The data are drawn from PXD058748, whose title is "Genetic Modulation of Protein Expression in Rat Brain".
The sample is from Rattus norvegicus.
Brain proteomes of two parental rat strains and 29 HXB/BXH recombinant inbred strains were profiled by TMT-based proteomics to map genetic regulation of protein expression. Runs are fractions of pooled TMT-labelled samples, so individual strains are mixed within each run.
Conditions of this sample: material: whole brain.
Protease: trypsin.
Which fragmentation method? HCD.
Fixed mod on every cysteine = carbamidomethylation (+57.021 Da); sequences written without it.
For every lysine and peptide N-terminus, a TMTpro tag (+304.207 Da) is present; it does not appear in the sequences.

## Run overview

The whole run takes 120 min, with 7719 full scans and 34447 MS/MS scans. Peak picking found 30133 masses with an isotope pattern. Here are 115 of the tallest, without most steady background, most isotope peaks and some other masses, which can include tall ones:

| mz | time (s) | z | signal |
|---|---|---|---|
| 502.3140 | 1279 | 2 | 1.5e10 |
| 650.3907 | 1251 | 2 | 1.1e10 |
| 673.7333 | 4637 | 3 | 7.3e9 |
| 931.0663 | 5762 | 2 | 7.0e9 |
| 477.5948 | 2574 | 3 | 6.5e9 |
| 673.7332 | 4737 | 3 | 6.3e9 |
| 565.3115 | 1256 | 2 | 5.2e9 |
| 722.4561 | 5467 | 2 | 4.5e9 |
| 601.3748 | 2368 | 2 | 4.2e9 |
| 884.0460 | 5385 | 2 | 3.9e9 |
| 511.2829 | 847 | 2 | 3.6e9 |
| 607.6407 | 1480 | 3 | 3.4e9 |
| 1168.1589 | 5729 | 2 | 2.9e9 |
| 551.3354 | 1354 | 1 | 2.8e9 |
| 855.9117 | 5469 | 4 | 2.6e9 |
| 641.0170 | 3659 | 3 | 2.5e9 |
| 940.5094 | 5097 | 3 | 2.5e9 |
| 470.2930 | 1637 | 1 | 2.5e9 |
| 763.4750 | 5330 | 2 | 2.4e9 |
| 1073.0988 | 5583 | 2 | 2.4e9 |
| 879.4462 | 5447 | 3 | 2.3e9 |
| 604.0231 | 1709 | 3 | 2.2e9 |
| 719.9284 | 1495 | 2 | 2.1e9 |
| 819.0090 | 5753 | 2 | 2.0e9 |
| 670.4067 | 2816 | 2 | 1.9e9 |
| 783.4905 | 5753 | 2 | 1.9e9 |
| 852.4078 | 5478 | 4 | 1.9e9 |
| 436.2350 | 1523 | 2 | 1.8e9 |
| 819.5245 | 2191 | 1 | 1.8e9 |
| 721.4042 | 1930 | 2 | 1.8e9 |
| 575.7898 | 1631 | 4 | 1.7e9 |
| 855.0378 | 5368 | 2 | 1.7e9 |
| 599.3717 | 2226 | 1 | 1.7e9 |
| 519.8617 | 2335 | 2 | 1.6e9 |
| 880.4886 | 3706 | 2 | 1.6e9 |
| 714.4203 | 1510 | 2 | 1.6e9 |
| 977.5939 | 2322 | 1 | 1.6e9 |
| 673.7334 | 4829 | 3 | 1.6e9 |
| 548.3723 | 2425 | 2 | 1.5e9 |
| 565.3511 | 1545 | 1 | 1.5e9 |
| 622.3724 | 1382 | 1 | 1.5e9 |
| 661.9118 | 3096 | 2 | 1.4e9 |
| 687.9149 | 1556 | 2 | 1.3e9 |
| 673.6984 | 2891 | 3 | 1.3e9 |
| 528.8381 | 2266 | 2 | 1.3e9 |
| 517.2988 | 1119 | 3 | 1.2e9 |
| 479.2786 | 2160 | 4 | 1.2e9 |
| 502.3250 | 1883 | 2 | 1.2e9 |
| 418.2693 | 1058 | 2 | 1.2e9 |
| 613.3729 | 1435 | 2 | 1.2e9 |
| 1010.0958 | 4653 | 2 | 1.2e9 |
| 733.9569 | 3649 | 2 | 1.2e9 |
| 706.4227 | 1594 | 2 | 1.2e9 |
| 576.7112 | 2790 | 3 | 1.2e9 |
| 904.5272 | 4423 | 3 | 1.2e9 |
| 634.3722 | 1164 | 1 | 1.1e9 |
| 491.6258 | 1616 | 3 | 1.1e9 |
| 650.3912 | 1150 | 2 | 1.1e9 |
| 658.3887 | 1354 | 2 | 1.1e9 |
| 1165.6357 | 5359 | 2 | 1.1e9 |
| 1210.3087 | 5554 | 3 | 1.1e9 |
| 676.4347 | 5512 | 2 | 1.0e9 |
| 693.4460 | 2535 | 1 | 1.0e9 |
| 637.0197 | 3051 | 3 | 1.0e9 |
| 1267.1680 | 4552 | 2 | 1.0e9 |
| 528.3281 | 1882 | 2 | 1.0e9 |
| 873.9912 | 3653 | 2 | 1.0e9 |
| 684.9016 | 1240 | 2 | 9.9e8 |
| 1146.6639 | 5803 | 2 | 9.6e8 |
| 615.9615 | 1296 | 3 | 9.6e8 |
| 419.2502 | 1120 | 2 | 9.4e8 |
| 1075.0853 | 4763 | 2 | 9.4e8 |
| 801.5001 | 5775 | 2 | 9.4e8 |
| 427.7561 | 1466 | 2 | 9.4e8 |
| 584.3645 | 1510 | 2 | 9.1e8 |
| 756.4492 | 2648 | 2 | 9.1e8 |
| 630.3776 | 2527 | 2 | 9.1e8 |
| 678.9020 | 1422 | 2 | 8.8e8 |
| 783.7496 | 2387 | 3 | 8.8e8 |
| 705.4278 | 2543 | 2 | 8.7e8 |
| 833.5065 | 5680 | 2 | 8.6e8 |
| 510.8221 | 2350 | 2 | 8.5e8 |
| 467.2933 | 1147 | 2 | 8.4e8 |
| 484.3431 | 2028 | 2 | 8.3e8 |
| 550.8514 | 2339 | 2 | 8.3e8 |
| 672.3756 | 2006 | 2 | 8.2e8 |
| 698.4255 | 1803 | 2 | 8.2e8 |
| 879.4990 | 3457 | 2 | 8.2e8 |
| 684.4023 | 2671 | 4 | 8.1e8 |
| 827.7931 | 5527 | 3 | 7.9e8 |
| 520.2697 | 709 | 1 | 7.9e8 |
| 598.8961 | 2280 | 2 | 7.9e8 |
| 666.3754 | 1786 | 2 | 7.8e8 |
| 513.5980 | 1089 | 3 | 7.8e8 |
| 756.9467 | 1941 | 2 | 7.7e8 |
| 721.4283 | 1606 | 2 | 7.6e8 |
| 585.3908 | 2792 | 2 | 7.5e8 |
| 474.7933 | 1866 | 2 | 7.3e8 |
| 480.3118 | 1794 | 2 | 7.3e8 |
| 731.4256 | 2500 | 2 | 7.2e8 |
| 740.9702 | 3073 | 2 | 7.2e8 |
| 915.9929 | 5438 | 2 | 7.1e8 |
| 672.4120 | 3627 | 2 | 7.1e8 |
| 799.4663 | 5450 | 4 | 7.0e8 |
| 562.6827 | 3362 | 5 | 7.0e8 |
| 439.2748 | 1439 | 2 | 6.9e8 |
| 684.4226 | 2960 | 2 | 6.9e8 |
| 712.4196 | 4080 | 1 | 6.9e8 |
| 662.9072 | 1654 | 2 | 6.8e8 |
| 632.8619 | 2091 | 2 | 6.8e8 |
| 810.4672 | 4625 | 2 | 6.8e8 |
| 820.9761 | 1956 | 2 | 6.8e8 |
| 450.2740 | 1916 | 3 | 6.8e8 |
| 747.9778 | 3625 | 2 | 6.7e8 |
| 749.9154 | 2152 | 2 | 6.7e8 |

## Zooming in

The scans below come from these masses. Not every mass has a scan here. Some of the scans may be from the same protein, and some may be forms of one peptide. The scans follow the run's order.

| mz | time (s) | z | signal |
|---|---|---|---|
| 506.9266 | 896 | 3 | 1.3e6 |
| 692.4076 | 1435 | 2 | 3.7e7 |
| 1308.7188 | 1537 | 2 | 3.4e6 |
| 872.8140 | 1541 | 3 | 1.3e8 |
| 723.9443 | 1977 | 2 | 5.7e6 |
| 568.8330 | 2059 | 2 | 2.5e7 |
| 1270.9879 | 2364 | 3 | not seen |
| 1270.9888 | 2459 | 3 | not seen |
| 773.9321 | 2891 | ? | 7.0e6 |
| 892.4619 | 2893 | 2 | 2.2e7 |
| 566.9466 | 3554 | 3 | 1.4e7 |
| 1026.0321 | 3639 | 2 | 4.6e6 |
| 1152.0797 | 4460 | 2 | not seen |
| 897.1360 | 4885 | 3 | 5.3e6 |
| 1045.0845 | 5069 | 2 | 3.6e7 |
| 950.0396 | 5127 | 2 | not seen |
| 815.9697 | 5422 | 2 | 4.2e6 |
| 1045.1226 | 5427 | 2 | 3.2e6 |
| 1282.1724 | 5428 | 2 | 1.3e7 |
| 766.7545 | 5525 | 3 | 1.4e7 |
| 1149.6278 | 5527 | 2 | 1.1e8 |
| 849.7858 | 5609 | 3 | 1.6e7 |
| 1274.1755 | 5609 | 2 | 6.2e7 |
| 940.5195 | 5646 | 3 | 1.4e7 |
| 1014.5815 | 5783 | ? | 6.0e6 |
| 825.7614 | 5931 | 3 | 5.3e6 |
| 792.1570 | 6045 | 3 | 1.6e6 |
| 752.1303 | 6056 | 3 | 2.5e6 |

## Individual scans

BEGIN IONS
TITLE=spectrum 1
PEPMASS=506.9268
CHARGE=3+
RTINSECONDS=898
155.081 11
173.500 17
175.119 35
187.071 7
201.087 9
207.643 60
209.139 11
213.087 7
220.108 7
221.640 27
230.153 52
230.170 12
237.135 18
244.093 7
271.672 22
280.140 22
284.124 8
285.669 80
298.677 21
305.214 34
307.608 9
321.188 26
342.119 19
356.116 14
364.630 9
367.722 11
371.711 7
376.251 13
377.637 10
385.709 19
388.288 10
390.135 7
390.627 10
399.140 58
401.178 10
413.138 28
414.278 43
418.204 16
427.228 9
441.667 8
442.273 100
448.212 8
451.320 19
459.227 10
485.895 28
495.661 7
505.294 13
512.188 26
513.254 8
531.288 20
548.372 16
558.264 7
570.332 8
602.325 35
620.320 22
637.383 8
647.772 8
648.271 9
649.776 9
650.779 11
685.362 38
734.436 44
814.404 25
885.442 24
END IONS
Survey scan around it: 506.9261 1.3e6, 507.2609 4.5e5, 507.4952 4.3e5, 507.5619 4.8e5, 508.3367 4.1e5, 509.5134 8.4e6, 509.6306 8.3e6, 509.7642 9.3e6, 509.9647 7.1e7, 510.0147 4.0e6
Putative peptide: HQAEM[+15.9949]ALNER, high
Protein: Cytoplasmic protein (Nck1, A0A9K3Y859)
Fragment assignments: y1 +R at 175.119 | y3 +NE at 418.204 | y4 +L at 531.288 | y5 +A at 602.325 | b1 +H at 442.273 | b1^2 at 221.640 | b2 +Q at 570.332 | b2^2 at 285.669 | b3^2 +A at 321.188 | b4^2 +E at 385.709 | b5^2 +M[+15.9949] at 459.227 | y3-17 at 401.178 | y6-64 at 685.362 | y7-64 at 814.404 | y8-64 at 885.442 | a1 at 414.278 | tag ion at 305.214

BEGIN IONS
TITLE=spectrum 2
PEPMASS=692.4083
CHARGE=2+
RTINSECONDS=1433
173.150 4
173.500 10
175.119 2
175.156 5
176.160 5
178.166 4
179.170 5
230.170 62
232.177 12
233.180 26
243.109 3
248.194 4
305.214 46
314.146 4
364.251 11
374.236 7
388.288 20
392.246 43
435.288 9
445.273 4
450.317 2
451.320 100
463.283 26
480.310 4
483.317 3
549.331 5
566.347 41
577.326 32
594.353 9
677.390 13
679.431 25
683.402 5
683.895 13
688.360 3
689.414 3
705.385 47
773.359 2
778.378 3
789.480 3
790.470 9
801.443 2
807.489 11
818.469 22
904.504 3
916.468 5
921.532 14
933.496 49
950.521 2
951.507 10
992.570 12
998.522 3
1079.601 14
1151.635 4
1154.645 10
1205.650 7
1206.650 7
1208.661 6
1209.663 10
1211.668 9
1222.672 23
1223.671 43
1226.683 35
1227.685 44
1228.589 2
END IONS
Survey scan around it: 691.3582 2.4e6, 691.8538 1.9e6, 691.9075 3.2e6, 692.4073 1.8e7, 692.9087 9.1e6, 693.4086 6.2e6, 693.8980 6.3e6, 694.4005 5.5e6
Putative peptide: SANQLDK, high
Protein: MTSS I-BAR domain containing 2 (Mtss2, D4A3S6)
Fragment assignments: y1 +K at 451.320 | y2 +D at 566.347 | y3 +L at 679.431 | y4 +Q at 807.489 | y5 +N at 921.532 | y6 +A at 992.570 | b1 +S at 392.246 | b2 +A at 463.283 | b3 +N at 577.326 | b4 +Q at 705.385 | b5 +L at 818.469 | b6 +D at 933.496 | y4-18 at 789.480 | y4-17 at 790.470 | y5-17 at 904.504 | b2-18 at 445.273 | b4-17 at 688.360 | b5-17 at 801.443 | b6-17 at 916.468 | a1 at 364.251 | a2 at 435.288 | a3 at 549.331 | a4 at 677.390 | prec-18^2 at 683.402 | prec-17^2 at 683.895 | int. NQ at 243.109 | int. ANQ at 314.146 | tag ion at 305.214

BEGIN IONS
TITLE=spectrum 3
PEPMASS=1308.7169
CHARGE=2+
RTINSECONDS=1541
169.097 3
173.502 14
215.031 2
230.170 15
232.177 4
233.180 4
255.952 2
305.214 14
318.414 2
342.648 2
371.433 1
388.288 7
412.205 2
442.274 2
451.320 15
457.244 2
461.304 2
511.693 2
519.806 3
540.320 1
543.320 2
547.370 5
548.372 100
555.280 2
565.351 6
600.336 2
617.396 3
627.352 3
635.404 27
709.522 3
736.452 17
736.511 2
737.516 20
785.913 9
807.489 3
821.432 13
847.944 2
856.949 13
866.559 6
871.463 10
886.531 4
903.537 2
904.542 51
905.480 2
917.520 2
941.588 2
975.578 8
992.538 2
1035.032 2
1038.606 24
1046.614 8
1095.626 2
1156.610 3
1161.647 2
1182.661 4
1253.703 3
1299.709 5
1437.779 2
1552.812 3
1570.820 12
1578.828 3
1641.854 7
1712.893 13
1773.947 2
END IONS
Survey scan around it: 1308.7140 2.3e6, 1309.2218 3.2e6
Putative peptide: KEGDGSATTDAAPATSPK, high
Protein: Neuromodulin (Gap43, P07936)
Fragment assignments: y1 +K at 451.320 | y2 +P at 548.372 | y3 +S at 635.404 | y4 +T at 736.452 | y5 +A at 807.489 | y6 +P at 904.542 | y7 +A at 975.578 | y8 +A at 1046.614 | y9 +D at 1161.647 | y14 at 1578.828 | b1 +K at 737.516 | b2 +E at 866.559 | b4 +GD at 1038.606 | b5 +G at 1095.626 | b6 +S at 1182.661 | b7 +A at 1253.703 | b10 +TTD at 1570.820 | b10^2 at 785.913 | b11 +A at 1641.854 | b11^2 at 821.432 | b12 +A at 1712.893 | b12^2 at 856.949 | b13^2 +P at 905.480 | b16^2 +ATS at 1035.032 | y3-18 at 617.396 | y6-18 at 886.531 | b9-18 at 1437.779 | b10-18 at 1552.812 | b12-18^2 at 847.944 | a1 at 709.522 | prec-18^2 at 1299.709 | int. AP at 169.097 | tag ion at 305.214

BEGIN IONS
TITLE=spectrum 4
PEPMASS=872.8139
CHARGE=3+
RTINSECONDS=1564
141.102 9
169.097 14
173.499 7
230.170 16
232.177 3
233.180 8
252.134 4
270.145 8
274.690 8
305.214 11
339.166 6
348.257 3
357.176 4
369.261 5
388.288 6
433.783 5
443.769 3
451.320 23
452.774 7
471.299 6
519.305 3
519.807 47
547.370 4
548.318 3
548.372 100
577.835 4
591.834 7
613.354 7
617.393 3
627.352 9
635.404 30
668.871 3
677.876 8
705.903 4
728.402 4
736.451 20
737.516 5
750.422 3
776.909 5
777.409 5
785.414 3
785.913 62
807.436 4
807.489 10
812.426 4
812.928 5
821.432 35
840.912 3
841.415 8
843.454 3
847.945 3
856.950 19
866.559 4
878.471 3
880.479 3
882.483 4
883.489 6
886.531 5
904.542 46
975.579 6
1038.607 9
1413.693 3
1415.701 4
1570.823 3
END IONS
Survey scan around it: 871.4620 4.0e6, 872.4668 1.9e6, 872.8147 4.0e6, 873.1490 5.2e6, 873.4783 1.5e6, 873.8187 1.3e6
Same neutral mass as scan 3, in a different charge state and at about the same time. The peaks in common include scan 3's b12^2, y1, y2, y3, y4, y5, y6 and y7.
Putative peptide: KEGDGSATTDAAPATSPK, high
Protein: Neuromodulin (Gap43, P07936)
Fragment assignments: y1 +K at 451.320 | y2 +P at 548.372 | y2^2 at 274.690 | y3 +S at 635.404 | y4 +T at 736.451 | y5 +A at 807.489 | y6 +P at 904.542 | y6^2 at 452.774 | y7 +A at 975.579 | b1 +K at 737.516 | b1^2 at 369.261 | b2 +E at 866.559 | b2^2 at 433.783 | b4 +GD at 1038.607 | b4^2 at 519.807 | b5^2 +G at 548.318 | b6^2 +S at 591.834 | b7^2 +A at 627.352 | b8^2 +T at 677.876 | b9^2 +T at 728.402 | b10 +D at 1570.823 | b10^2 at 785.913 | b11^2 +A at 821.432 | b12^2 +A at 856.950 | y3-18 at 617.393 | y6-18 at 886.531 | y6-18^2 at 443.769 | b8-18^2 at 668.871 | b10-18^2 at 776.909 | b11-18^2 at 812.426 | b12-18^2 at 847.945 | int. AP-28 at 141.102 | int. AP at 169.097 | int. PAT-18 at 252.134 | int. PAT at 270.145 | int. PATS at 357.176 | tag ion at 305.214 | b10-18^2 isotope at 777.409 | b11-18^2 isotope at 812.928

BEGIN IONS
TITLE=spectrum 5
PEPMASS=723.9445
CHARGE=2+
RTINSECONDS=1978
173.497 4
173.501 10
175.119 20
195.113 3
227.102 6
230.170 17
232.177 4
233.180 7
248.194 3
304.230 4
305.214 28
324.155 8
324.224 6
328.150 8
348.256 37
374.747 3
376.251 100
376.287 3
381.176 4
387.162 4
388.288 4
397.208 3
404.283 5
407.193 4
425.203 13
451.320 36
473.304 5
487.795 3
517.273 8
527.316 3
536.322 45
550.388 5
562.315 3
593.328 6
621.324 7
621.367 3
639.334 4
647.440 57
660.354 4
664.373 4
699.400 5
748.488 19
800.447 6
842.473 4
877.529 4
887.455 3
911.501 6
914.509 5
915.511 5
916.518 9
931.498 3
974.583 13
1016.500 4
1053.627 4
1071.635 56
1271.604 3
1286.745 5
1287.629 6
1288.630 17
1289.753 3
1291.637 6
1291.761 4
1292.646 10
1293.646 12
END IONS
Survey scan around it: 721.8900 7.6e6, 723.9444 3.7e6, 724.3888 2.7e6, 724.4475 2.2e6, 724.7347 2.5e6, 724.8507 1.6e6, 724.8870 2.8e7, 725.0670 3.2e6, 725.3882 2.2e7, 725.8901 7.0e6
Putative peptide: APPETPVK, high
Protein: RNA-binding protein 45 (Rbm45, Q8CFD1)
Fragment assignments: y1 +K at 451.320 | y2 +V at 550.388 | y3 +P at 647.440 | y4 +T at 748.488 | y4^2 at 374.747 | y5 +E at 877.529 | y6 +P at 974.583 | y6^2 at 487.795 | y7 +P at 1071.635 | y7^2 at 536.322 | b1 +A at 376.251 | b2 +P at 473.304 | b4 +PE at 699.400 | b5 +T at 800.447 | y7-18 at 1053.627 | y7-18^2 at 527.316 | a1 at 348.256 | int. PP at 195.113 | int. PE at 227.102 | int. PPE at 324.155 | int. PET at 328.150 | int. PPET at 425.203 | int. PPETPV at 621.324 | tag ion at 305.214

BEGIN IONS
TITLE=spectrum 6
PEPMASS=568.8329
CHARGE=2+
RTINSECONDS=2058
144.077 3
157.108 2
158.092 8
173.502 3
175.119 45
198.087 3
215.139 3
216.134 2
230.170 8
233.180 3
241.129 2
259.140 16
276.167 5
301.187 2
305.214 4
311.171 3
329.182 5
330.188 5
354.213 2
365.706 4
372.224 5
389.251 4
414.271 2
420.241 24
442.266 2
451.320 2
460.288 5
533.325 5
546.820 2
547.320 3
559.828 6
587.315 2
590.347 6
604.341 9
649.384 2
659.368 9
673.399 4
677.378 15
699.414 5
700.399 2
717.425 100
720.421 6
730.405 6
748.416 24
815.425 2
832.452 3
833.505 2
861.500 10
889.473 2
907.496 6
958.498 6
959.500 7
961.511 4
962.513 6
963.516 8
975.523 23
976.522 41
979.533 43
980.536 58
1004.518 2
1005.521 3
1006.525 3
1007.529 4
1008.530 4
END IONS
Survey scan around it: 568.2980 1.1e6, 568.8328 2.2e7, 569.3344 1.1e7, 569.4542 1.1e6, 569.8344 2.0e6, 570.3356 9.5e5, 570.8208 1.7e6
Putative peptide: DIGSALTR, high
Protein: MTSS I-BAR domain containing 2 (Mtss2, D4A3S6)
Fragment assignments: y1 +R at 175.119 | y2 +T at 276.167 | y3 +L at 389.251 | y4 +A at 460.288 | y5 +S at 547.320 | y6 +G at 604.341 | y7 +I at 717.425 | b1 +D at 420.241 | b2 +I at 533.325 | b3 +G at 590.347 | b4 +S at 677.378 | b5 +A at 748.416 | b6 +L at 861.500 | y1-18 at 157.108 | y1-17 at 158.092 | y2-17 at 259.140 | y3-17 at 372.224 | y6-17 at 587.315 | y7-18 at 699.414 | y7-17 at 700.399 | b4-18 at 659.368 | b5-18 at 730.405 | a4 at 649.384 | a5 at 720.421 | a6 at 833.505 | prec-18^2 at 559.828 | int. LT at 215.139 | int. IGSA at 329.182 | tag ion at 305.214

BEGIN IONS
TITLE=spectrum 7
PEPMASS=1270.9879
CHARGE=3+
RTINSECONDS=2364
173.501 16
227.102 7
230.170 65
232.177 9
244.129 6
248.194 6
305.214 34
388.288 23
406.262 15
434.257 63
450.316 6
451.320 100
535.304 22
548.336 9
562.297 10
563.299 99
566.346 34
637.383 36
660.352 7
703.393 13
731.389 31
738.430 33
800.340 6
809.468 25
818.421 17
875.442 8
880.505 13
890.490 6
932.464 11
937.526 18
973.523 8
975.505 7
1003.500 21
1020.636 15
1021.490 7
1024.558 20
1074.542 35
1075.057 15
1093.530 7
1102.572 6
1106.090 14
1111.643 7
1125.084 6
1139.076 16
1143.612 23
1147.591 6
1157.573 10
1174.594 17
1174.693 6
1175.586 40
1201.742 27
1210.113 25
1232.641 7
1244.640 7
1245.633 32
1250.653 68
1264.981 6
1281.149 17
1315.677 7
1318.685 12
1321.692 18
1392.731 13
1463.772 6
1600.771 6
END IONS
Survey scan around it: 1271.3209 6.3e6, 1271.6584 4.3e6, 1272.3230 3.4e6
Putative peptide: EEPASGGAATPAAADKDEAAAAPESGAATADK, high
Protein: a variant or close relative of Myristoylated alanine-rich C-kinase substrate (Marcks, P30009)
Fragment assignments: y1 +K at 451.320 | y2 +D at 566.346 | y3 +A at 637.383 | y4 +T at 738.430 | y5 +A at 809.468 | y6 +A at 880.505 | y7 +G at 937.526 | y8 +S at 1024.558 | y10 +PE at 1250.653 | y11 +A at 1321.692 | y12 +A at 1392.731 | y13 +A at 1463.772 | y17^2 at 1106.090 | y22^2 at 1318.685 | b1 +E at 434.257 | b2 +E at 563.299 | b3 +P at 660.352 | b4 +A at 731.389 | b5 +S at 818.421 | b6 +G at 875.442 | b7 +G at 932.464 | b8 +A at 1003.500 | b9 +A at 1074.542 | b10 +T at 1175.586 | b15 at 1600.771 | b18^2 +KDE at 1139.076 | b19^2 +A at 1174.594 | b20^2 +A at 1210.113 | b21^2 +A at 1245.633 | b22^2 +A at 1281.149 | y2-18 at 548.336 | y10-18 at 1232.641 | b10-18 at 1157.573 | a1 at 406.262 | a2 at 535.304 | a4 at 703.393 | a8 at 975.505 | a10 at 1147.591 | prec-18^3 at 1264.981 | int. EP at 227.102 | int. AAT at 244.129 | tag ion at 305.214

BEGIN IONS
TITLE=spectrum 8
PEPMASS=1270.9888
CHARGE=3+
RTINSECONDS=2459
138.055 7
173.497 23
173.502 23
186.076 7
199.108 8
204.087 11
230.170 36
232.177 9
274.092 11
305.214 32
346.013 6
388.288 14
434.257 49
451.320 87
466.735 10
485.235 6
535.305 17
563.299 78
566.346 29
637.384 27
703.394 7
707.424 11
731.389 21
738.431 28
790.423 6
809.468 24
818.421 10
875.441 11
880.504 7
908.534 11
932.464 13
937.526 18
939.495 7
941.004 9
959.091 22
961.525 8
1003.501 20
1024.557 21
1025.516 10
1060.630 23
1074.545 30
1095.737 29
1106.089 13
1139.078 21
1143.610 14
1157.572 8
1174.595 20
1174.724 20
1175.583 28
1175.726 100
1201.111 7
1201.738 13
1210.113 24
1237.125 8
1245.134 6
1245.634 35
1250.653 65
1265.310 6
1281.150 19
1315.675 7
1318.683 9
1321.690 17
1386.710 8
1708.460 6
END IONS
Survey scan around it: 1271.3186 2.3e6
Same precursor as scan 7, but 2 min later. Recurring here: that scan's y5, y6, y7, y8, y10, y11, y17^2 and y22^2.
Putative peptide: EEPASGGAATPAAADKDEAAAAPESGAATADK, high
Protein: a variant or close relative of Myristoylated alanine-rich C-kinase substrate (Marcks, P30009)
Fragment assignments: y1 +K at 451.320 | y2 +D at 566.346 | y3 +A at 637.384 | y4 +T at 738.431 | y5 +A at 809.468 | y6 +A at 880.504 | y7 +G at 937.526 | y8 +S at 1024.557 | y10 +PE at 1250.653 | y11 +A at 1321.690 | y17^2 at 1106.089 | y22^2 at 1318.683 | b1 +E at 434.257 | b2 +E at 563.299 | b4 +PA at 731.389 | b5 +S at 818.421 | b6 +G at 875.441 | b7 +G at 932.464 | b8 +A at 1003.501 | b9 +A at 1074.545 | b10 +T at 1175.583 | b18^2 at 1139.078 | b19^2 +A at 1174.595 | b20^2 +A at 1210.113 | b21^2 +A at 1245.634 | b22^2 +A at 1281.150 | b10-18 at 1157.572 | b20-18^2 at 1201.111 | b21-17^2 at 1237.125 | a2 at 535.305 | a4 at 703.394 | a5 at 790.423 | prec-17^3 at 1265.310 | int. TP at 199.108 | tag ion at 305.214

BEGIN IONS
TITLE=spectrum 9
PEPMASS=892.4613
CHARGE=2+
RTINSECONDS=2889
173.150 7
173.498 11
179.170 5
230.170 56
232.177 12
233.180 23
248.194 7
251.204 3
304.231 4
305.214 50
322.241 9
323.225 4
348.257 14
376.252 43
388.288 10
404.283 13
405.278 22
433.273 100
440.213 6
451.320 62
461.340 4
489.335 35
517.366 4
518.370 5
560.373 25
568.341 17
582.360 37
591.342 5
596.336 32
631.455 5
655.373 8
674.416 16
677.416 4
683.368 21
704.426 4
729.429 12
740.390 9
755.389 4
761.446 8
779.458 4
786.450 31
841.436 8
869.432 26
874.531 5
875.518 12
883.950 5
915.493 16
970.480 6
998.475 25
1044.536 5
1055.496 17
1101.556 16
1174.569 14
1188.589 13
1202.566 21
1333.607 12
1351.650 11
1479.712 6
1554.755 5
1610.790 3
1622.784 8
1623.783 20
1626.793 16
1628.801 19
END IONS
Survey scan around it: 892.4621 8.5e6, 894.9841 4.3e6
Putative peptide: QYSGEEGFMK, high
Protein: Unconventional myosin-Va (Myo5a, Q9QYF3)
Fragment assignments: y1 +K at 451.320 | y2 +M at 582.360 | y3 +F at 729.429 | y4 +G at 786.450 | y5 +E at 915.493 | y6 +E at 1044.536 | y7 +G at 1101.556 | y8 +S at 1188.589 | y9 +Y at 1351.650 | b1 +Q at 433.273 | b2 +Y at 596.336 | b3 +S at 683.368 | b4 +G at 740.390 | b5 +E at 869.432 | b6 +E at 998.475 | b7 +G at 1055.496 | b8 +F at 1202.566 | b9 +M at 1333.607 | a1 at 405.278 | a2 at 568.341 | a3 at 655.373 | a5 at 841.436 | a6 at 970.480 | a8 at 1174.569 | prec-17^2 at 883.950 | tag ion at 305.214

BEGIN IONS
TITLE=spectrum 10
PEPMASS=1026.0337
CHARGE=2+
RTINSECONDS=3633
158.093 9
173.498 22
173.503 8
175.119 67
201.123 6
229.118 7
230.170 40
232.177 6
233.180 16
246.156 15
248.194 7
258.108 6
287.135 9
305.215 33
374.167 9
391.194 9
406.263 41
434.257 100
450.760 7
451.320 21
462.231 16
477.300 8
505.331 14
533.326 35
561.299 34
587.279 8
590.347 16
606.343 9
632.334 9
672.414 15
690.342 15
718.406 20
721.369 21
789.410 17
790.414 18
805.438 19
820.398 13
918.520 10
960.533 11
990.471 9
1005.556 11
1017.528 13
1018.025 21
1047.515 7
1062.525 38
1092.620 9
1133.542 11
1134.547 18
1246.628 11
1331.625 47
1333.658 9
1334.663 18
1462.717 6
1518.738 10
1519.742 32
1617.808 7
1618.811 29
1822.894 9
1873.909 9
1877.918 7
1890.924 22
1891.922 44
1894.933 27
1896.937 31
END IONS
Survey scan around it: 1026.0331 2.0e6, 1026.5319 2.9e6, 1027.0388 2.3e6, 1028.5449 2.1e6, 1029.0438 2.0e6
Putative peptide: EVGQSLSQEVEVASER, high
Protein: Alanine--tRNA ligase, mitochondrial (Aars2, D3ZX08)
Fragment assignments: y1 +R at 175.119 | y3 +SE at 391.194 | y4 +A at 462.231 | y5 +V at 561.299 | y6 +E at 690.342 | y7 +V at 789.410 | y10 +SQE at 1133.542 | y11 +L at 1246.628 | y12 +S at 1333.658 | y14 +GQ at 1518.738 | y15 +V at 1617.808 | b1 +E at 434.257 | b2 +V at 533.326 | b3 +G at 590.347 | b4 +Q at 718.406 | b5 +S at 805.438 | b6 +L at 918.520 | b7 +S at 1005.556 | y1-17 at 158.093 | y2-17 at 287.135 | y3-17 at 374.167 | a1 at 406.263 | a2 at 505.331 | prec-17^2 at 1017.528 | int. SL at 201.123 | int. EV at 229.118 | int. QE at 258.108 | tag ion at 305.215 | prec-17^2 isotope at 1018.025
Another precursor seems to contribute: TAEDGPDLEMLSGQER, 2+, precursor 1026.50. Ions: b2 at 477.300 | b3 at 606.343 | b4 at 721.369 | y7 at 820.398 | b7 at 990.471 | y9 at 1062.525 | y12 at 1331.625

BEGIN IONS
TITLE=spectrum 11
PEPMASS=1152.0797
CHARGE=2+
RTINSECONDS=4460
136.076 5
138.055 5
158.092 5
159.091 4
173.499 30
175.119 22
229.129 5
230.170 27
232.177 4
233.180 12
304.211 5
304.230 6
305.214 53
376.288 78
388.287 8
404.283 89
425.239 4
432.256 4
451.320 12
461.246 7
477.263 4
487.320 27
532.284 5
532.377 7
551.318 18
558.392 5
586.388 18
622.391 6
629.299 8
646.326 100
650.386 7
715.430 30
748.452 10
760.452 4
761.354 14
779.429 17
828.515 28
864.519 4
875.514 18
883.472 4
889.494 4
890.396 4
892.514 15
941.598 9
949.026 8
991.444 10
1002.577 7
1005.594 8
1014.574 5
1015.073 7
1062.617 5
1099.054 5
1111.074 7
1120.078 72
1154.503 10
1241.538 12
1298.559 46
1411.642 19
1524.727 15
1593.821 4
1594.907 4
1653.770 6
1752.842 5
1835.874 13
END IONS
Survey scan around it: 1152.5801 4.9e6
Putative peptide: VM[+15.9949]VELLGSYTEDNASQAR, high
Protein: Eukaryotic translation initiation factor 3 subunit M (Eif3m, A6HNV6)
Fragment assignments: y1 +R at 175.119 | y4 +SQA at 461.246 | y5 +A at 532.284 | y6 +N at 646.326 | y7 +D at 761.354 | y8 +E at 890.396 | y9 +T at 991.444 | y10 +Y at 1154.503 | y11 +S at 1241.538 | y12 +G at 1298.559 | y13 +L at 1411.642 | y14 +L at 1524.727 | y15 +E at 1653.770 | y16 +V at 1752.842 | b1 +V at 404.283 | b2 +M[+15.9949] at 551.318 | b3 +V at 650.386 | b4 +E at 779.429 | b5 +L at 892.514 | b6 +L at 1005.594 | b7 +G at 1062.617 | y1-17 at 158.092 | y2-17 at 229.129 | y6-17 at 629.299 | y17-64 at 1835.874 | b2-64 at 487.320 | b3-64 at 586.388 | b4-64 at 715.430 | b5-64 at 828.515 | b6-64 at 941.598 | a1 at 376.288 | a3 at 622.391 | a5 at 864.519 | prec-64^2 at 1120.078 | Imm-Y at 136.076 | tag ion at 305.214

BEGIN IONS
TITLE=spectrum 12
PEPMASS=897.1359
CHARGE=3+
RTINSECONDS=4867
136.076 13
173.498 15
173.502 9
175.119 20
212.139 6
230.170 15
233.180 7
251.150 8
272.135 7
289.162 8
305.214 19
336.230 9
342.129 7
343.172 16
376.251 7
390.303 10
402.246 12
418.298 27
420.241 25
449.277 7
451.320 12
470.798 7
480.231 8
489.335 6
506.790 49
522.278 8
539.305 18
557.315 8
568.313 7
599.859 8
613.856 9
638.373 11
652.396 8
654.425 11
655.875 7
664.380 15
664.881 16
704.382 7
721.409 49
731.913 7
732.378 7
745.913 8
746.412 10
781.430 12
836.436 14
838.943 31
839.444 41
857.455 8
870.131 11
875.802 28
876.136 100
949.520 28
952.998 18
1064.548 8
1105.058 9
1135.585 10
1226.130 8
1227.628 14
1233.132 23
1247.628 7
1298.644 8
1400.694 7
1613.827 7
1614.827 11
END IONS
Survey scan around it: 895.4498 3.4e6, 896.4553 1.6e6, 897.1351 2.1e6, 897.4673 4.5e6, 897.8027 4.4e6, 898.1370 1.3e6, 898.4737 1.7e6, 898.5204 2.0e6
Putative peptide: LPRPEDTLTYADLDM[+15.9949]VHLNR, high
Protein: Tyrosine-protein phosphatase non-receptor type substrate 1 (Sirpa, P97710)
Fragment assignments: y1 +R at 175.119 | y2 +N at 289.162 | y3 +L at 402.246 | y4 +H at 539.305 | y5 +V at 638.373 | b1 +L at 418.298 | b3^2 +PR at 336.230 | b5^2 +PE at 449.277 | b6^2 +D at 506.790 | b7^2 +T at 557.315 | b8^2 +L at 613.856 | b9^2 +T at 664.380 | b10^2 +Y at 745.913 | b11^2 +A at 781.430 | b12^2 +D at 838.943 | b14^2 +LD at 952.998 | y2-17 at 272.135 | y4-17 at 522.278 | y6-64 at 721.409 | y7-64 at 836.436 | y8-64 at 949.520 | y9-64 at 1064.548 | y11-64 at 1298.644 | y14-64 at 1613.827 | b3-17 at 654.425 | b17-18^2 at 1135.585 | a1 at 390.303 | prec-64^3 at 875.802 | int. PED at 342.129 | Imm-Y at 136.076 | tag ion at 305.214 | b9^2 isotope at 664.881 | b10^2 isotope at 746.412 | b12^2 isotope at 839.444 | y14-64 isotope at 1614.827

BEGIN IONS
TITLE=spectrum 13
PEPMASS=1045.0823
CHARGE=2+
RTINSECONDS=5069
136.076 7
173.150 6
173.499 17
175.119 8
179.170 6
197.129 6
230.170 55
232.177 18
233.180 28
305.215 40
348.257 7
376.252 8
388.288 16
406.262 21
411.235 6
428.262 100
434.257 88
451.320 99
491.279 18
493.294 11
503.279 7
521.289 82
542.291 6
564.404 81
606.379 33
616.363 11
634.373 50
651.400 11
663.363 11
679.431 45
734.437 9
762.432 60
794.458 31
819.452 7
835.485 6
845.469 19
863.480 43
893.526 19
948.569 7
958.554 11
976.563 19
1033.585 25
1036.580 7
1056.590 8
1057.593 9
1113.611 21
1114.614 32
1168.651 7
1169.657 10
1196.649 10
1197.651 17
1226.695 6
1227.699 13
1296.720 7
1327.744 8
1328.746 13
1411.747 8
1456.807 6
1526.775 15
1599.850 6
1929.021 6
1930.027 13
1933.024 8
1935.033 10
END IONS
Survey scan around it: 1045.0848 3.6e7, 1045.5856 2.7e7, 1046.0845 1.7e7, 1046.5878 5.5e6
Putative peptide: ESIQTLGYVDDLK, high
Protein: Sushi domain containing 2 (Susd2, A0A0G2K0Q8)
Fragment assignments: y1 +K at 451.320 | y2 +L at 564.404 | y3 +D at 679.431 | y4 +D at 794.458 | y5 +V at 893.526 | y6 +Y at 1056.590 | y7 +G at 1113.611 | y8 +L at 1226.695 | y9 +T at 1327.744 | b1 +E at 434.257 | b2 +S at 521.289 | b3 +I at 634.373 | b4 +Q at 762.432 | b5 +T at 863.480 | b6 +L at 976.563 | b7 +G at 1033.585 | b8 +Y at 1196.649 | y12-18^2 at 819.452 | b2-18 at 503.279 | b3-18 at 616.363 | b5-18 at 845.469 | b6-18 at 958.554 | a1 at 406.262 | a2 at 493.294 | a3 at 606.379 | a4 at 734.437 | a5 at 835.485 | a6 at 948.569 | a8 at 1168.651 | prec-17^2 at 1036.580 | Imm-Y at 136.076 | tag ion at 305.215 | y6 isotope at 1057.593 | y9 isotope at 1328.746

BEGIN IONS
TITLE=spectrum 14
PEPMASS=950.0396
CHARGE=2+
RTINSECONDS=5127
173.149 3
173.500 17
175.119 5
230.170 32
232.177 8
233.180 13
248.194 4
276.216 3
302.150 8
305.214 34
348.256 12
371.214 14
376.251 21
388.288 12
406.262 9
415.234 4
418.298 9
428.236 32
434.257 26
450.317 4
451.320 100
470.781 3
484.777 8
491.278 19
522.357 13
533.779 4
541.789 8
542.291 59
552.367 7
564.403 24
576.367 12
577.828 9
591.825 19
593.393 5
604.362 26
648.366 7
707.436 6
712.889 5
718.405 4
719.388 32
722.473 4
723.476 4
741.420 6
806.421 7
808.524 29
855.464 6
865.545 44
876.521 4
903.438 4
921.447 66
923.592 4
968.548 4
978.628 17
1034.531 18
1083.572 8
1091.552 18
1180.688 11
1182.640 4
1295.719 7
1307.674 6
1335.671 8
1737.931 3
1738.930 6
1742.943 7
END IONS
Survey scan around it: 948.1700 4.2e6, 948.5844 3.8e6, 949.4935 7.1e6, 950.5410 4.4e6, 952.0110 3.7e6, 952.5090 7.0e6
Putative peptide: EGIDSDIGPFIK, high
Protein: Tyrosine-protein kinase (Jak1, A6JRN2)
Fragment assignments: y1 +K at 451.320 | y2 +I at 564.403 | y4 +PF at 808.524 | y5 +G at 865.545 | y6 +I at 978.628 | y8 +SD at 1180.688 | y9 +D at 1295.719 | y9^2 at 648.366 | b1 +E at 434.257 | b2 +G at 491.278 | b3 +I at 604.362 | b4 +D at 719.388 | b5 +S at 806.421 | b6 +D at 921.447 | b7 +I at 1034.531 | b8 +G at 1091.552 | b10 +PF at 1335.671 | b6-18 at 903.438 | a1 at 406.262 | a3 at 576.367 | a10 at 1307.674 | int. GPF at 302.150 | int. IGPF at 415.234 | tag ion at 305.214

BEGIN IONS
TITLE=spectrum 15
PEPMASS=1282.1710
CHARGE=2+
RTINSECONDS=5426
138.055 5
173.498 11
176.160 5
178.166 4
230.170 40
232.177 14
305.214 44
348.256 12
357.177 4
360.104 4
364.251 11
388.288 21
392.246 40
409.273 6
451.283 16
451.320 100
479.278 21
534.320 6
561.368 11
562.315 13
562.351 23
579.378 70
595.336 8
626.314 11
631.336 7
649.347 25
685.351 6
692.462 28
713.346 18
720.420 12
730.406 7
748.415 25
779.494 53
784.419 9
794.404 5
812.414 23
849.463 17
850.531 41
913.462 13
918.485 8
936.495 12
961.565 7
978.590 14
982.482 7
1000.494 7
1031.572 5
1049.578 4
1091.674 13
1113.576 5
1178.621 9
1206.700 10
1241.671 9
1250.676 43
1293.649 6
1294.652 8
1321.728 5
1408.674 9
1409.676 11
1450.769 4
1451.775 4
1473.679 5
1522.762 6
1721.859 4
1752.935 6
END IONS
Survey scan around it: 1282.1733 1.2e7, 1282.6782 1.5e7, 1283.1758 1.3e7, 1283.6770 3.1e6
Putative peptide: SSM[+15.9949]SVTSLEDDLQASIQK, high
Protein: Sideroflexin-1 (Sfxn1, Q63965)
Fragment assignments: y1 +K at 451.320 | y2 +Q at 579.378 | y3 +I at 692.462 | y4 +S at 779.494 | y5 +A at 850.531 | y6 +Q at 978.590 | y7 +L at 1091.674 | y8 +D at 1206.700 | y9 +D at 1321.728 | y10 +E at 1450.769 | b1 +S at 392.246 | b2 +S at 479.278 | b3 +M[+15.9949] at 626.314 | b4 +S at 713.346 | b5 +V at 812.414 | b6 +T at 913.462 | b7 +S at 1000.494 | b8 +L at 1113.576 | y2-18 at 561.368 | y2-17 at 562.351 | y6-17 at 961.565 | b3-64 at 562.315 | b4-64 at 649.347 | b5-64 at 748.415 | b5-18 at 794.404 | b6-64 at 849.463 | b7-64 at 936.495 | b7-18 at 982.482 | b8-64 at 1049.578 | b9-64 at 1178.621 | b10-64 at 1293.649 | b11-64 at 1408.674 | a1 at 364.251 | a2 at 451.283 | a4 at 685.351 | a5 at 784.419 | int. DLQ at 357.177 | int. EDD at 360.104 | tag ion at 305.214 | b10-64 isotope at 1294.652 | b11-64 isotope at 1409.676 | y10 isotope at 1451.775

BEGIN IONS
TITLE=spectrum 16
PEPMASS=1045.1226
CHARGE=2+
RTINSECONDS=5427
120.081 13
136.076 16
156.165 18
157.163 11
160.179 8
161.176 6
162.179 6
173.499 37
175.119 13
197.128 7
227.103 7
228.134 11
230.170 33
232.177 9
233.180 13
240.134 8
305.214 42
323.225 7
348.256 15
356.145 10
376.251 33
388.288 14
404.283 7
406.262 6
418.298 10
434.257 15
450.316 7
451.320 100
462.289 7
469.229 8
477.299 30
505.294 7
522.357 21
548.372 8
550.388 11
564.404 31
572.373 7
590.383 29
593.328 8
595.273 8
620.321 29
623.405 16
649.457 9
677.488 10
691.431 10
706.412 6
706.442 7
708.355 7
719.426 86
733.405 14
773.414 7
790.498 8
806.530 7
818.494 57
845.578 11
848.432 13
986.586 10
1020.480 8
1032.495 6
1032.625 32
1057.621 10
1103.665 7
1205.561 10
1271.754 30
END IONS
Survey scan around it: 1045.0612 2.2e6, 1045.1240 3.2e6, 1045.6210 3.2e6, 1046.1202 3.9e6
Putative peptide: ATIEVPAAPEEILK, high
Protein: Rho GTPase-activating protein 7 (Dlc1, Q63744)
Fragment assignments: y1 +K at 451.320 | y2 +L at 564.404 | y3 +I at 677.488 | y4 +E at 806.530 | y6 +PE at 1032.625 | y7 +A at 1103.665 | y9 +PA at 1271.754 | b1 +A at 376.251 | b2 +T at 477.299 | b3 +I at 590.383 | b4 +E at 719.426 | b5 +V at 818.494 | b7 +PA at 986.586 | b8 +A at 1057.621 | b3-18 at 572.373 | a1 at 348.256 | a4 at 691.431 | a5 at 790.498 | int. VP at 197.128 | int. PE at 227.103 | int. PAA at 240.134 | int. PEE at 356.145 | int. PEEI at 469.229 | int. PAAPEE at 595.273 | tag ion at 305.214

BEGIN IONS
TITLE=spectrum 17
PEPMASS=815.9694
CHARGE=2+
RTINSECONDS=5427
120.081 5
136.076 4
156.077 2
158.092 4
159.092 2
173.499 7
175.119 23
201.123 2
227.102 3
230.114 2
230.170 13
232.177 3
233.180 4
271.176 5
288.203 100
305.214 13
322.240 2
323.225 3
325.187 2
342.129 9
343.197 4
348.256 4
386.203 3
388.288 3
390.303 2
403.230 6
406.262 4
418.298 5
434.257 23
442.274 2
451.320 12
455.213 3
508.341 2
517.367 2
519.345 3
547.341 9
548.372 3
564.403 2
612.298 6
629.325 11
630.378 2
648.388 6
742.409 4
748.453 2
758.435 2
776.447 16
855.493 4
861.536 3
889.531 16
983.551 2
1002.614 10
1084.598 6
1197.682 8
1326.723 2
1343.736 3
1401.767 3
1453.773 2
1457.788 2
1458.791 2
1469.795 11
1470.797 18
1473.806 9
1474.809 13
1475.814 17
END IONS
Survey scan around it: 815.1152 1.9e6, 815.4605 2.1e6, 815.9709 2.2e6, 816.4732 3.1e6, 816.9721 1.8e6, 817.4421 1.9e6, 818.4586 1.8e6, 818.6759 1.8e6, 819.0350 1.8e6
Putative peptide: EITQLLPEDLR, high
Protein: 5'-deoxynucleotidase HDDC2 (Hddc2, A0ABK0L4Q4)
Fragment assignments: y1 +R at 175.119 | y2 +L at 288.203 | y3 +D at 403.230 | y5 +PE at 629.325 | y6 +L at 742.409 | y7 +L at 855.493 | y8 +Q at 983.551 | y9 +T at 1084.598 | y10 +I at 1197.682 | b1 +E at 434.257 | b2 +I at 547.341 | b3 +T at 648.388 | b4 +Q at 776.447 | b5 +L at 889.531 | b6 +L at 1002.614 | b9 +PED at 1343.736 | y1-17 at 158.092 | y2-17 at 271.176 | y3-17 at 386.203 | y5-17 at 612.298 | b3-18 at 630.378 | b4-18 at 758.435 | a1 at 406.262 | a2 at 519.345 | a4 at 748.453 | a5 at 861.536 | int. PE at 227.102 | int. TQ at 230.114 | int. ITQ-18 at 325.187 | int. PED at 342.129 | int. ITQ at 343.197 | int. LPED at 455.213 | tag ion at 305.214

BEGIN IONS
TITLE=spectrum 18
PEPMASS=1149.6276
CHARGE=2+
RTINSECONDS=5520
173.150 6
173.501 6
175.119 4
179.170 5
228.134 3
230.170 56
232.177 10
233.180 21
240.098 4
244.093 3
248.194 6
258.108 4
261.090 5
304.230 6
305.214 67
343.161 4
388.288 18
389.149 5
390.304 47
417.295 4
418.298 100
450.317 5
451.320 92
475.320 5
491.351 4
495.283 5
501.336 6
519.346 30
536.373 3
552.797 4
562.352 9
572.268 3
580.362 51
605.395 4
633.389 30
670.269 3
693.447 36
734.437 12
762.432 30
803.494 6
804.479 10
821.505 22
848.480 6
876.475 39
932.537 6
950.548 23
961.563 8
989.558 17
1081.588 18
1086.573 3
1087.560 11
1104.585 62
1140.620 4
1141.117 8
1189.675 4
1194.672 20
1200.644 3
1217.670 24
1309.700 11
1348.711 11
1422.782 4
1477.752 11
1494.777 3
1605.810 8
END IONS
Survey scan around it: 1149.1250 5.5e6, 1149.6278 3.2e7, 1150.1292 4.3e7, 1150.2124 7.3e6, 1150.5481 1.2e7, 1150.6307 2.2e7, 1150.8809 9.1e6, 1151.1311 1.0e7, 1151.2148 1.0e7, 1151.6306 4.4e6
Putative peptide: LTNENLDLMEQLEK, high
Protein: Unconventional myosin-Va (Myo5a, Q9QYF3)
Fragment assignments: y1 +K at 451.320 | y2 +E at 580.362 | y3 +L at 693.447 | y4 +Q at 821.505 | y5 +E at 950.548 | y6 +M at 1081.588 | y7 +L at 1194.672 | y8 +D at 1309.700 | y9 +L at 1422.782 | b1 +L at 418.298 | b2 +T at 519.346 | b3 +N at 633.389 | b4 +E at 762.432 | b5 +N at 876.475 | b6 +L at 989.558 | b7 +D at 1104.585 | b8 +L at 1217.670 | b9 +M at 1348.711 | b10 +E at 1477.752 | b11 +Q at 1605.810 | y2-18 at 562.352 | y4-18 at 803.494 | y4-17 at 804.479 | y5-18 at 932.537 | b2-18 at 501.336 | b7-18 at 1086.573 | b7-17 at 1087.560 | b8-17 at 1200.644 | a1 at 390.304 | a2 at 491.351 | a3 at 605.395 | a4 at 734.437 | a5 at 848.480 | a6 at 961.563 | a8 at 1189.675 | prec-18^2 at 1140.620 | prec-17^2 at 1141.117 | int. NL at 228.134 | int. EQ-18 at 240.098 | int. NE at 244.093 | int. EQ at 258.108 | int. ME at 261.090 | int. NLD at 343.161 | int. MEQ at 389.149 | tag ion at 305.214

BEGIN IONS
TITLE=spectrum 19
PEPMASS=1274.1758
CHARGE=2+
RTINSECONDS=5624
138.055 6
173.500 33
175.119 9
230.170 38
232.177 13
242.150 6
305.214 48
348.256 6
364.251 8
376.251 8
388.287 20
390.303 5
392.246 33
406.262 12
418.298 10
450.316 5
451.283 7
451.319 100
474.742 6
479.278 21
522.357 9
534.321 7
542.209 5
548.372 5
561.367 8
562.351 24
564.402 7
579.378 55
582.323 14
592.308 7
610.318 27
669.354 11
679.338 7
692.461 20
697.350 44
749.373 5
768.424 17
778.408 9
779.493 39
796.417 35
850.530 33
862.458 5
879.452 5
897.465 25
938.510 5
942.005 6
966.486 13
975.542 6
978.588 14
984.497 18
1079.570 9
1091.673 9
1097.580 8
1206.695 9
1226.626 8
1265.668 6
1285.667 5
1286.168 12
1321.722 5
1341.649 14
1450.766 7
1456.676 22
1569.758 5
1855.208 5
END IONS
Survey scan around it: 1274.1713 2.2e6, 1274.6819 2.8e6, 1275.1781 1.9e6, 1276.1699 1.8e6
Relative to scan 15, this peptide measures about 15.99 Da lighter. Recurring here: scan 15's y3, y4, y5, y6, y7, y8, y9 and y10. Shifted by that mass: that scan's b3 to 610.318, b4 to 697.350, b5 to 796.417, b6 to 897.465, b7 to 984.497.
Putative peptide: SSMSVTSLEDDLQASIQK, high
Protein: Sideroflexin-1 (Sfxn1, Q63965)
Fragment assignments: y1 +K at 451.319 | y2 +Q at 579.378 | y3 +I at 692.461 | y4 +S at 779.493 | y5 +A at 850.530 | y6 +Q at 978.588 | y7 +L at 1091.673 | y8 +D at 1206.695 | y9 +D at 1321.722 | y10 +E at 1450.766 | b1 +S at 392.246 | b2 +S at 479.278 | b3 +M at 610.318 | b4 +S at 697.350 | b5 +V at 796.417 | b6 +T at 897.465 | b7 +S at 984.497 | b8 +L at 1097.580 | b9 +E at 1226.626 | b10 +D at 1341.649 | b11 +D at 1456.676 | b12 +L at 1569.758 | y2-18 at 561.367 | y2-17 at 562.351 | b3-18 at 592.308 | b4-18 at 679.338 | b5-18 at 778.408 | b6-18 at 879.452 | b7-18 at 966.486 | b8-18 at 1079.570 | a1 at 364.251 | a2 at 451.283 | a3 at 582.323 | a4 at 669.354 | a5 at 768.424 | prec-17^2 at 1265.668 | int. LQ at 242.150 | tag ion at 305.214

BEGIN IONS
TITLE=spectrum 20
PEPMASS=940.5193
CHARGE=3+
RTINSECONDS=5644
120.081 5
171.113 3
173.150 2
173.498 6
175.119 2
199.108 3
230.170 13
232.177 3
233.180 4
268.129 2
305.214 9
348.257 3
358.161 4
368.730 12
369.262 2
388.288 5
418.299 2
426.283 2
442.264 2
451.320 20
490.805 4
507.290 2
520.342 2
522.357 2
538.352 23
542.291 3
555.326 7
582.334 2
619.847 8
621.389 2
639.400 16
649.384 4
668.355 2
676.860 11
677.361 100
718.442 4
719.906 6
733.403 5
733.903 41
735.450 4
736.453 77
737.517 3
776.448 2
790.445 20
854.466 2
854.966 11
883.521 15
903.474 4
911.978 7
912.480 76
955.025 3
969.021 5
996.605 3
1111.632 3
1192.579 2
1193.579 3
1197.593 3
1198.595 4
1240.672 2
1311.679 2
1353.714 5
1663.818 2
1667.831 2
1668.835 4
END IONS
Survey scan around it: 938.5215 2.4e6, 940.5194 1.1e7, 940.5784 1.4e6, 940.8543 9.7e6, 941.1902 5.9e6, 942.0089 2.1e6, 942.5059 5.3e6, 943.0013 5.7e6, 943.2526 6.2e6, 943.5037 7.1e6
Putative peptide: KNEEEDIIEDLFPTSK, high
Protein: X-ray repair cross complementing 5 (Xrcc5, A0ABK0LB79)
Fragment assignments: y1 +K at 451.320 | y2 +S at 538.352 | y3 +T at 639.400 | y4 +P at 736.453 | y4^2 at 368.730 | y5 +F at 883.521 | y5^2 at 442.264 | y6 +L at 996.605 | y7 +D at 1111.632 | y8 +E at 1240.672 | b1 +K at 737.517 | b1^2 at 369.262 | b2^2 +N at 426.283 | b3^2 +E at 490.805 | b4^2 +E at 555.326 | b5^2 +E at 619.847 | b6 +D at 1353.714 | b6^2 at 677.361 | b7^2 +I at 733.903 | b8^2 +I at 790.445 | b9^2 +E at 854.966 | b10^2 +D at 912.480 | b11^2 +L at 969.021 | y2-18 at 520.342 | y3-18 at 621.389 | y4-18 at 718.442 | b6-18^2 at 668.355 | b10-18^2 at 903.474 | int. PT-28 at 171.113 | int. PT at 199.108 | int. EDI at 358.161 | Imm-F at 120.081 | tag ion at 305.214

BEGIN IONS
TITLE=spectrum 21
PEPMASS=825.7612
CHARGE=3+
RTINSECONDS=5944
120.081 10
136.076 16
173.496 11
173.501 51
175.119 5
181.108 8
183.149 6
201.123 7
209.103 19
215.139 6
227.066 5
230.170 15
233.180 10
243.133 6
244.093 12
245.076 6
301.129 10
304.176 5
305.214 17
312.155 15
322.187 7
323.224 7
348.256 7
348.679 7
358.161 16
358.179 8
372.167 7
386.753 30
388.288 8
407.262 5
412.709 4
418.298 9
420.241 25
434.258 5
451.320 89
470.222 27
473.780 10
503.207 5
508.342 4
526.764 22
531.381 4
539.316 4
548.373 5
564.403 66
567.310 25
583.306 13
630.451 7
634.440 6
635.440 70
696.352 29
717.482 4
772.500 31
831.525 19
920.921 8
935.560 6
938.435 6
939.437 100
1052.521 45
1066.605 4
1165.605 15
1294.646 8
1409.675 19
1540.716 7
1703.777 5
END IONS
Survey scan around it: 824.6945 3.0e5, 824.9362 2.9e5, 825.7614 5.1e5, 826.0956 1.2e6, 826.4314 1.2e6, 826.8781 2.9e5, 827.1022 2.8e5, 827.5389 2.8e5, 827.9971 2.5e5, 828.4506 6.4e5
Putative peptide: DFEQDILEDMYHAIK, high
Protein: Golgi brefeldin A resistant guanine nucleotide exchange factor 1 (Gbf1, F1M8X9)
Fragment assignments: y1 +K at 451.320 | y2 +I at 564.403 | y3 +A at 635.440 | y4 +H at 772.500 | y4^2 at 386.753 | y5 +Y at 935.560 | y6 +M at 1066.605 | b1 +D at 420.241 | b2 +F at 567.310 | b3 +E at 696.352 | b5 +QD at 939.437 | b6 +I at 1052.521 | b7 +L at 1165.605 | b8 +E at 1294.646 | b9 +D at 1409.675 | b10 +M at 1540.716 | b11 +Y at 1703.777 | b12^2 +H at 920.921 | a2 at 539.316 | int. HA-28 at 181.108 | int. HA at 209.103 | int. LE-28 at 215.139 | int. ED-18 at 227.066 | int. LE at 243.133 | int. QD at 244.093 | int. ED at 245.076 | int. YH at 301.129 | int. HAI at 322.187 | int. LED at 358.161 | int. YHA at 372.167 | int. MYHA at 503.207 | Imm-F at 120.081 | Imm-Y at 136.076 | tag ion at 305.214

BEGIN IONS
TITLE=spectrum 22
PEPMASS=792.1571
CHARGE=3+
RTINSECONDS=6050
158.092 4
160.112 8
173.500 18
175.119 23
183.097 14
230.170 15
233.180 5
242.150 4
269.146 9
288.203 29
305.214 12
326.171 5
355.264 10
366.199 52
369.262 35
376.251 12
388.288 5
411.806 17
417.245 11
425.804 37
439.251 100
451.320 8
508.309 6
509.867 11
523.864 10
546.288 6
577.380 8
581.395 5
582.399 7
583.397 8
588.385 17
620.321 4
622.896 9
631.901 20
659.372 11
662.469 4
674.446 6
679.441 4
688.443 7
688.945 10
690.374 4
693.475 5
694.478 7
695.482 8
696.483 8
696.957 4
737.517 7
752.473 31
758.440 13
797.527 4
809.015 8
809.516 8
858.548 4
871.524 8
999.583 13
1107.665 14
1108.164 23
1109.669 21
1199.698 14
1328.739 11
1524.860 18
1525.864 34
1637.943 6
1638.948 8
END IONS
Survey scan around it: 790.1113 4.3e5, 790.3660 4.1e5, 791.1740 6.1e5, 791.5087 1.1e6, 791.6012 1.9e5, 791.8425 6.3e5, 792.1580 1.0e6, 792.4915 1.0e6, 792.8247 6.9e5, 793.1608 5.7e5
Putative peptide: KLPVESIQIVLEELR, high
Protein: Serine/threonine-protein kinase WNK4 (A4D0F6)
Fragment assignments: y1 +R at 175.119 | y2 +L at 288.203 | y3 +E at 417.245 | y4 +E at 546.288 | y5 +L at 659.372 | y6 +V at 758.440 | y7 +I at 871.524 | y8 +Q at 999.583 | y10 +SI at 1199.698 | y11 +E at 1328.739 | y13 +PV at 1524.860 | y14 +L at 1637.943 | b1 +K at 737.517 | b1^2 at 369.262 | b2^2 +L at 425.804 | b4^2 +PV at 523.864 | b5^2 +E at 588.385 | b6^2 +S at 631.901 | b7^2 +I at 688.443 | b8^2 +Q at 752.473 | b9^2 +I at 809.015 | b10^2 +V at 858.548 | y1-17 at 158.092 | b6-18^2 at 622.896 | b7-18^2 at 679.441 | int. IQ at 242.150 | int. PVE at 326.171 | tag ion at 305.214 | b7^2 isotope at 688.945 | b9^2 isotope at 809.516 | y14 isotope at 1638.948

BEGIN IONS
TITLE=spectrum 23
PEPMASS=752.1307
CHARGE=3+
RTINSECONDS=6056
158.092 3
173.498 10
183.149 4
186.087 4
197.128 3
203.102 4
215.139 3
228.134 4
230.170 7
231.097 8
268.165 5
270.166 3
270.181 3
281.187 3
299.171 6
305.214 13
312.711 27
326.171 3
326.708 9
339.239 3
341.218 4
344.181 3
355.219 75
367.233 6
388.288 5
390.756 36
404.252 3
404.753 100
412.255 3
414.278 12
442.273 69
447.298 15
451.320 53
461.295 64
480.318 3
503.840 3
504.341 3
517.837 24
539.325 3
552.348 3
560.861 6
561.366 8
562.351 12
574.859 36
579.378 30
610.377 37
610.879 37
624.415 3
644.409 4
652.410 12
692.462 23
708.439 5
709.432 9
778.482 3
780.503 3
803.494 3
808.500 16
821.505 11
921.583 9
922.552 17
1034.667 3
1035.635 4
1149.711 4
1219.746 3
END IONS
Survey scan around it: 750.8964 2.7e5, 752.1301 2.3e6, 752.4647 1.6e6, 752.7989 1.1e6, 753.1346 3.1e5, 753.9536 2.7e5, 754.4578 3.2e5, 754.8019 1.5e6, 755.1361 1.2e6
Putative peptide: HPIGVLLNAITELQK, high
Protein: Protein MEMO1 (Memo1, Q4QQR9)
Fragment assignments: y1 +K at 451.320 | y2 +Q at 579.378 | y3 +L at 692.462 | y4 +E at 821.505 | y5 +T at 922.552 | y6 +I at 1035.635 | b1 +H at 442.273 | b2 +P at 539.325 | b2^2 at 270.166 | b3 +I at 652.410 | b3^2 at 326.708 | b4 +G at 709.432 | b4^2 at 355.219 | b5 +V at 808.500 | b5^2 at 404.753 | b6 +L at 921.583 | b6^2 at 461.295 | b7 +L at 1034.667 | b7^2 at 517.837 | b8^2 +N at 574.859 | b9 +A at 1219.746 | b9^2 at 610.377 | y2-18 at 561.366 | y2-17 at 562.351 | y4-18 at 803.494 | b11-18^2 at 708.439 | a1 at 414.278 | a3 at 624.415 | a5 at 780.503 | int. NA-28 at 158.092 | int. NA at 186.087 | int. IT-18 at 197.128 | int. TE-28 at 203.102 | int. IT at 215.139 | int. LN at 228.134 | int. TE at 231.097 | int. PIG at 268.165 | int. IGV at 270.181 | int. LNA at 299.171 | int. ITE-18 at 326.171 | int. LLN at 341.218 | int. ITE at 344.181 | int. PIGV at 367.233 | int. LLNA at 412.255 | int. PIGVL at 480.318 | tag ion at 305.214 | b9^2 isotope at 610.879

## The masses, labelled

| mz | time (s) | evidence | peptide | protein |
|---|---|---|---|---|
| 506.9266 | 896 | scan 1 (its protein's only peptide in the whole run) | HQAEM[+15.9949]ALNER | Nck1 (rests on one peptide) |
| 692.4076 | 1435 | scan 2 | SANQLDK | Mtss2 |
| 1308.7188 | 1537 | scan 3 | KEGDGSATTDAAPATSPK | Gap43 |
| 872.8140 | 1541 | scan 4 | KEGDGSATTDAAPATSPK | Gap43 |
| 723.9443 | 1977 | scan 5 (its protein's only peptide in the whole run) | APPETPVK | Rbm45 (rests on one peptide) |
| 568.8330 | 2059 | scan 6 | DIGSALTR | Mtss2 |
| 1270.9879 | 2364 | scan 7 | EEPASGGAATPAAADKDEAAAAPESGAATADK | a variant or close relative of Marcks |
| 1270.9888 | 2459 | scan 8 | EEPASGGAATPAAADKDEAAAAPESGAATADK | a variant or close relative of Marcks |
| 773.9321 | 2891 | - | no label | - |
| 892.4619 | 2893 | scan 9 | QYSGEEGFMK | Myo5a |
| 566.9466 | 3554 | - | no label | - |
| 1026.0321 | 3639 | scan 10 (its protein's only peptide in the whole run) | EVGQSLSQEVEVASER | Aars2 (rests on one peptide) |
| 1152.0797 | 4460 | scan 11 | VM[+15.9949]VELLGSYTEDNASQAR | Eif3m |
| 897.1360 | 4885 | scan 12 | LPRPEDTLTYADLDM[+15.9949]VHLNR | Sirpa |
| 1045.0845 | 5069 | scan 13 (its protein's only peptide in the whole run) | ESIQTLGYVDDLK | Susd2 (rests on one peptide) |
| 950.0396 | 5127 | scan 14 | EGIDSDIGPFIK | Jak1 |
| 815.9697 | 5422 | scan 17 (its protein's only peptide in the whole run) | EITQLLPEDLR | Hddc2 (rests on one peptide) |
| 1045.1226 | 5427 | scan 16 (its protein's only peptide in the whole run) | ATIEVPAAPEEILK | Dlc1 (rests on one peptide) |
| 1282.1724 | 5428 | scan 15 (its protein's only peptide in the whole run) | SSM[+15.9949]SVTSLEDDLQASIQK | Sfxn1 (rests on one peptide) |
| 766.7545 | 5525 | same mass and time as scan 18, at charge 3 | LTNENLDLMEQLEK | Myo5a |
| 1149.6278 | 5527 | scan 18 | LTNENLDLMEQLEK | Myo5a |
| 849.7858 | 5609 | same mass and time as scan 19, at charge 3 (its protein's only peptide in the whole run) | SSMSVTSLEDDLQASIQK | Sfxn1 (rests on one peptide) |
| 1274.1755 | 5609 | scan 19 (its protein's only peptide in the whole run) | SSMSVTSLEDDLQASIQK | Sfxn1 (rests on one peptide) |
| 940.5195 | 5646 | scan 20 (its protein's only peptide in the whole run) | KNEEEDIIEDLFPTSK | Xrcc5 (rests on one peptide) |
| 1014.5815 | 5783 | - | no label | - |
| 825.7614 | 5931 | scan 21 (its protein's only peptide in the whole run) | DFEQDILEDMYHAIK | Gbf1 (rests on one peptide) |
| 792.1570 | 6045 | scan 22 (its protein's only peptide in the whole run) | KLPVESIQIVLEELR | Serine/threonine-protein kinase WNK4 (A4D0F6) (rests on one peptide) |
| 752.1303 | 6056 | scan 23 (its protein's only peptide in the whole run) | HPIGVLLNAITELQK | Memo1 (rests on one peptide) |

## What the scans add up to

- Scans 2 and 6: 2 peptides of MTSS I-BAR domain containing 2 (Mtss2, D4A3S6). These scans cover residues 73-80 and 117-123 of its 750 residues.
- Scans 9 and 18: 2 peptides of Unconventional myosin-Va (Myo5a, Q9QYF3). These scans cover residues 1381-1394 and 1543-1552 of its 1828 residues.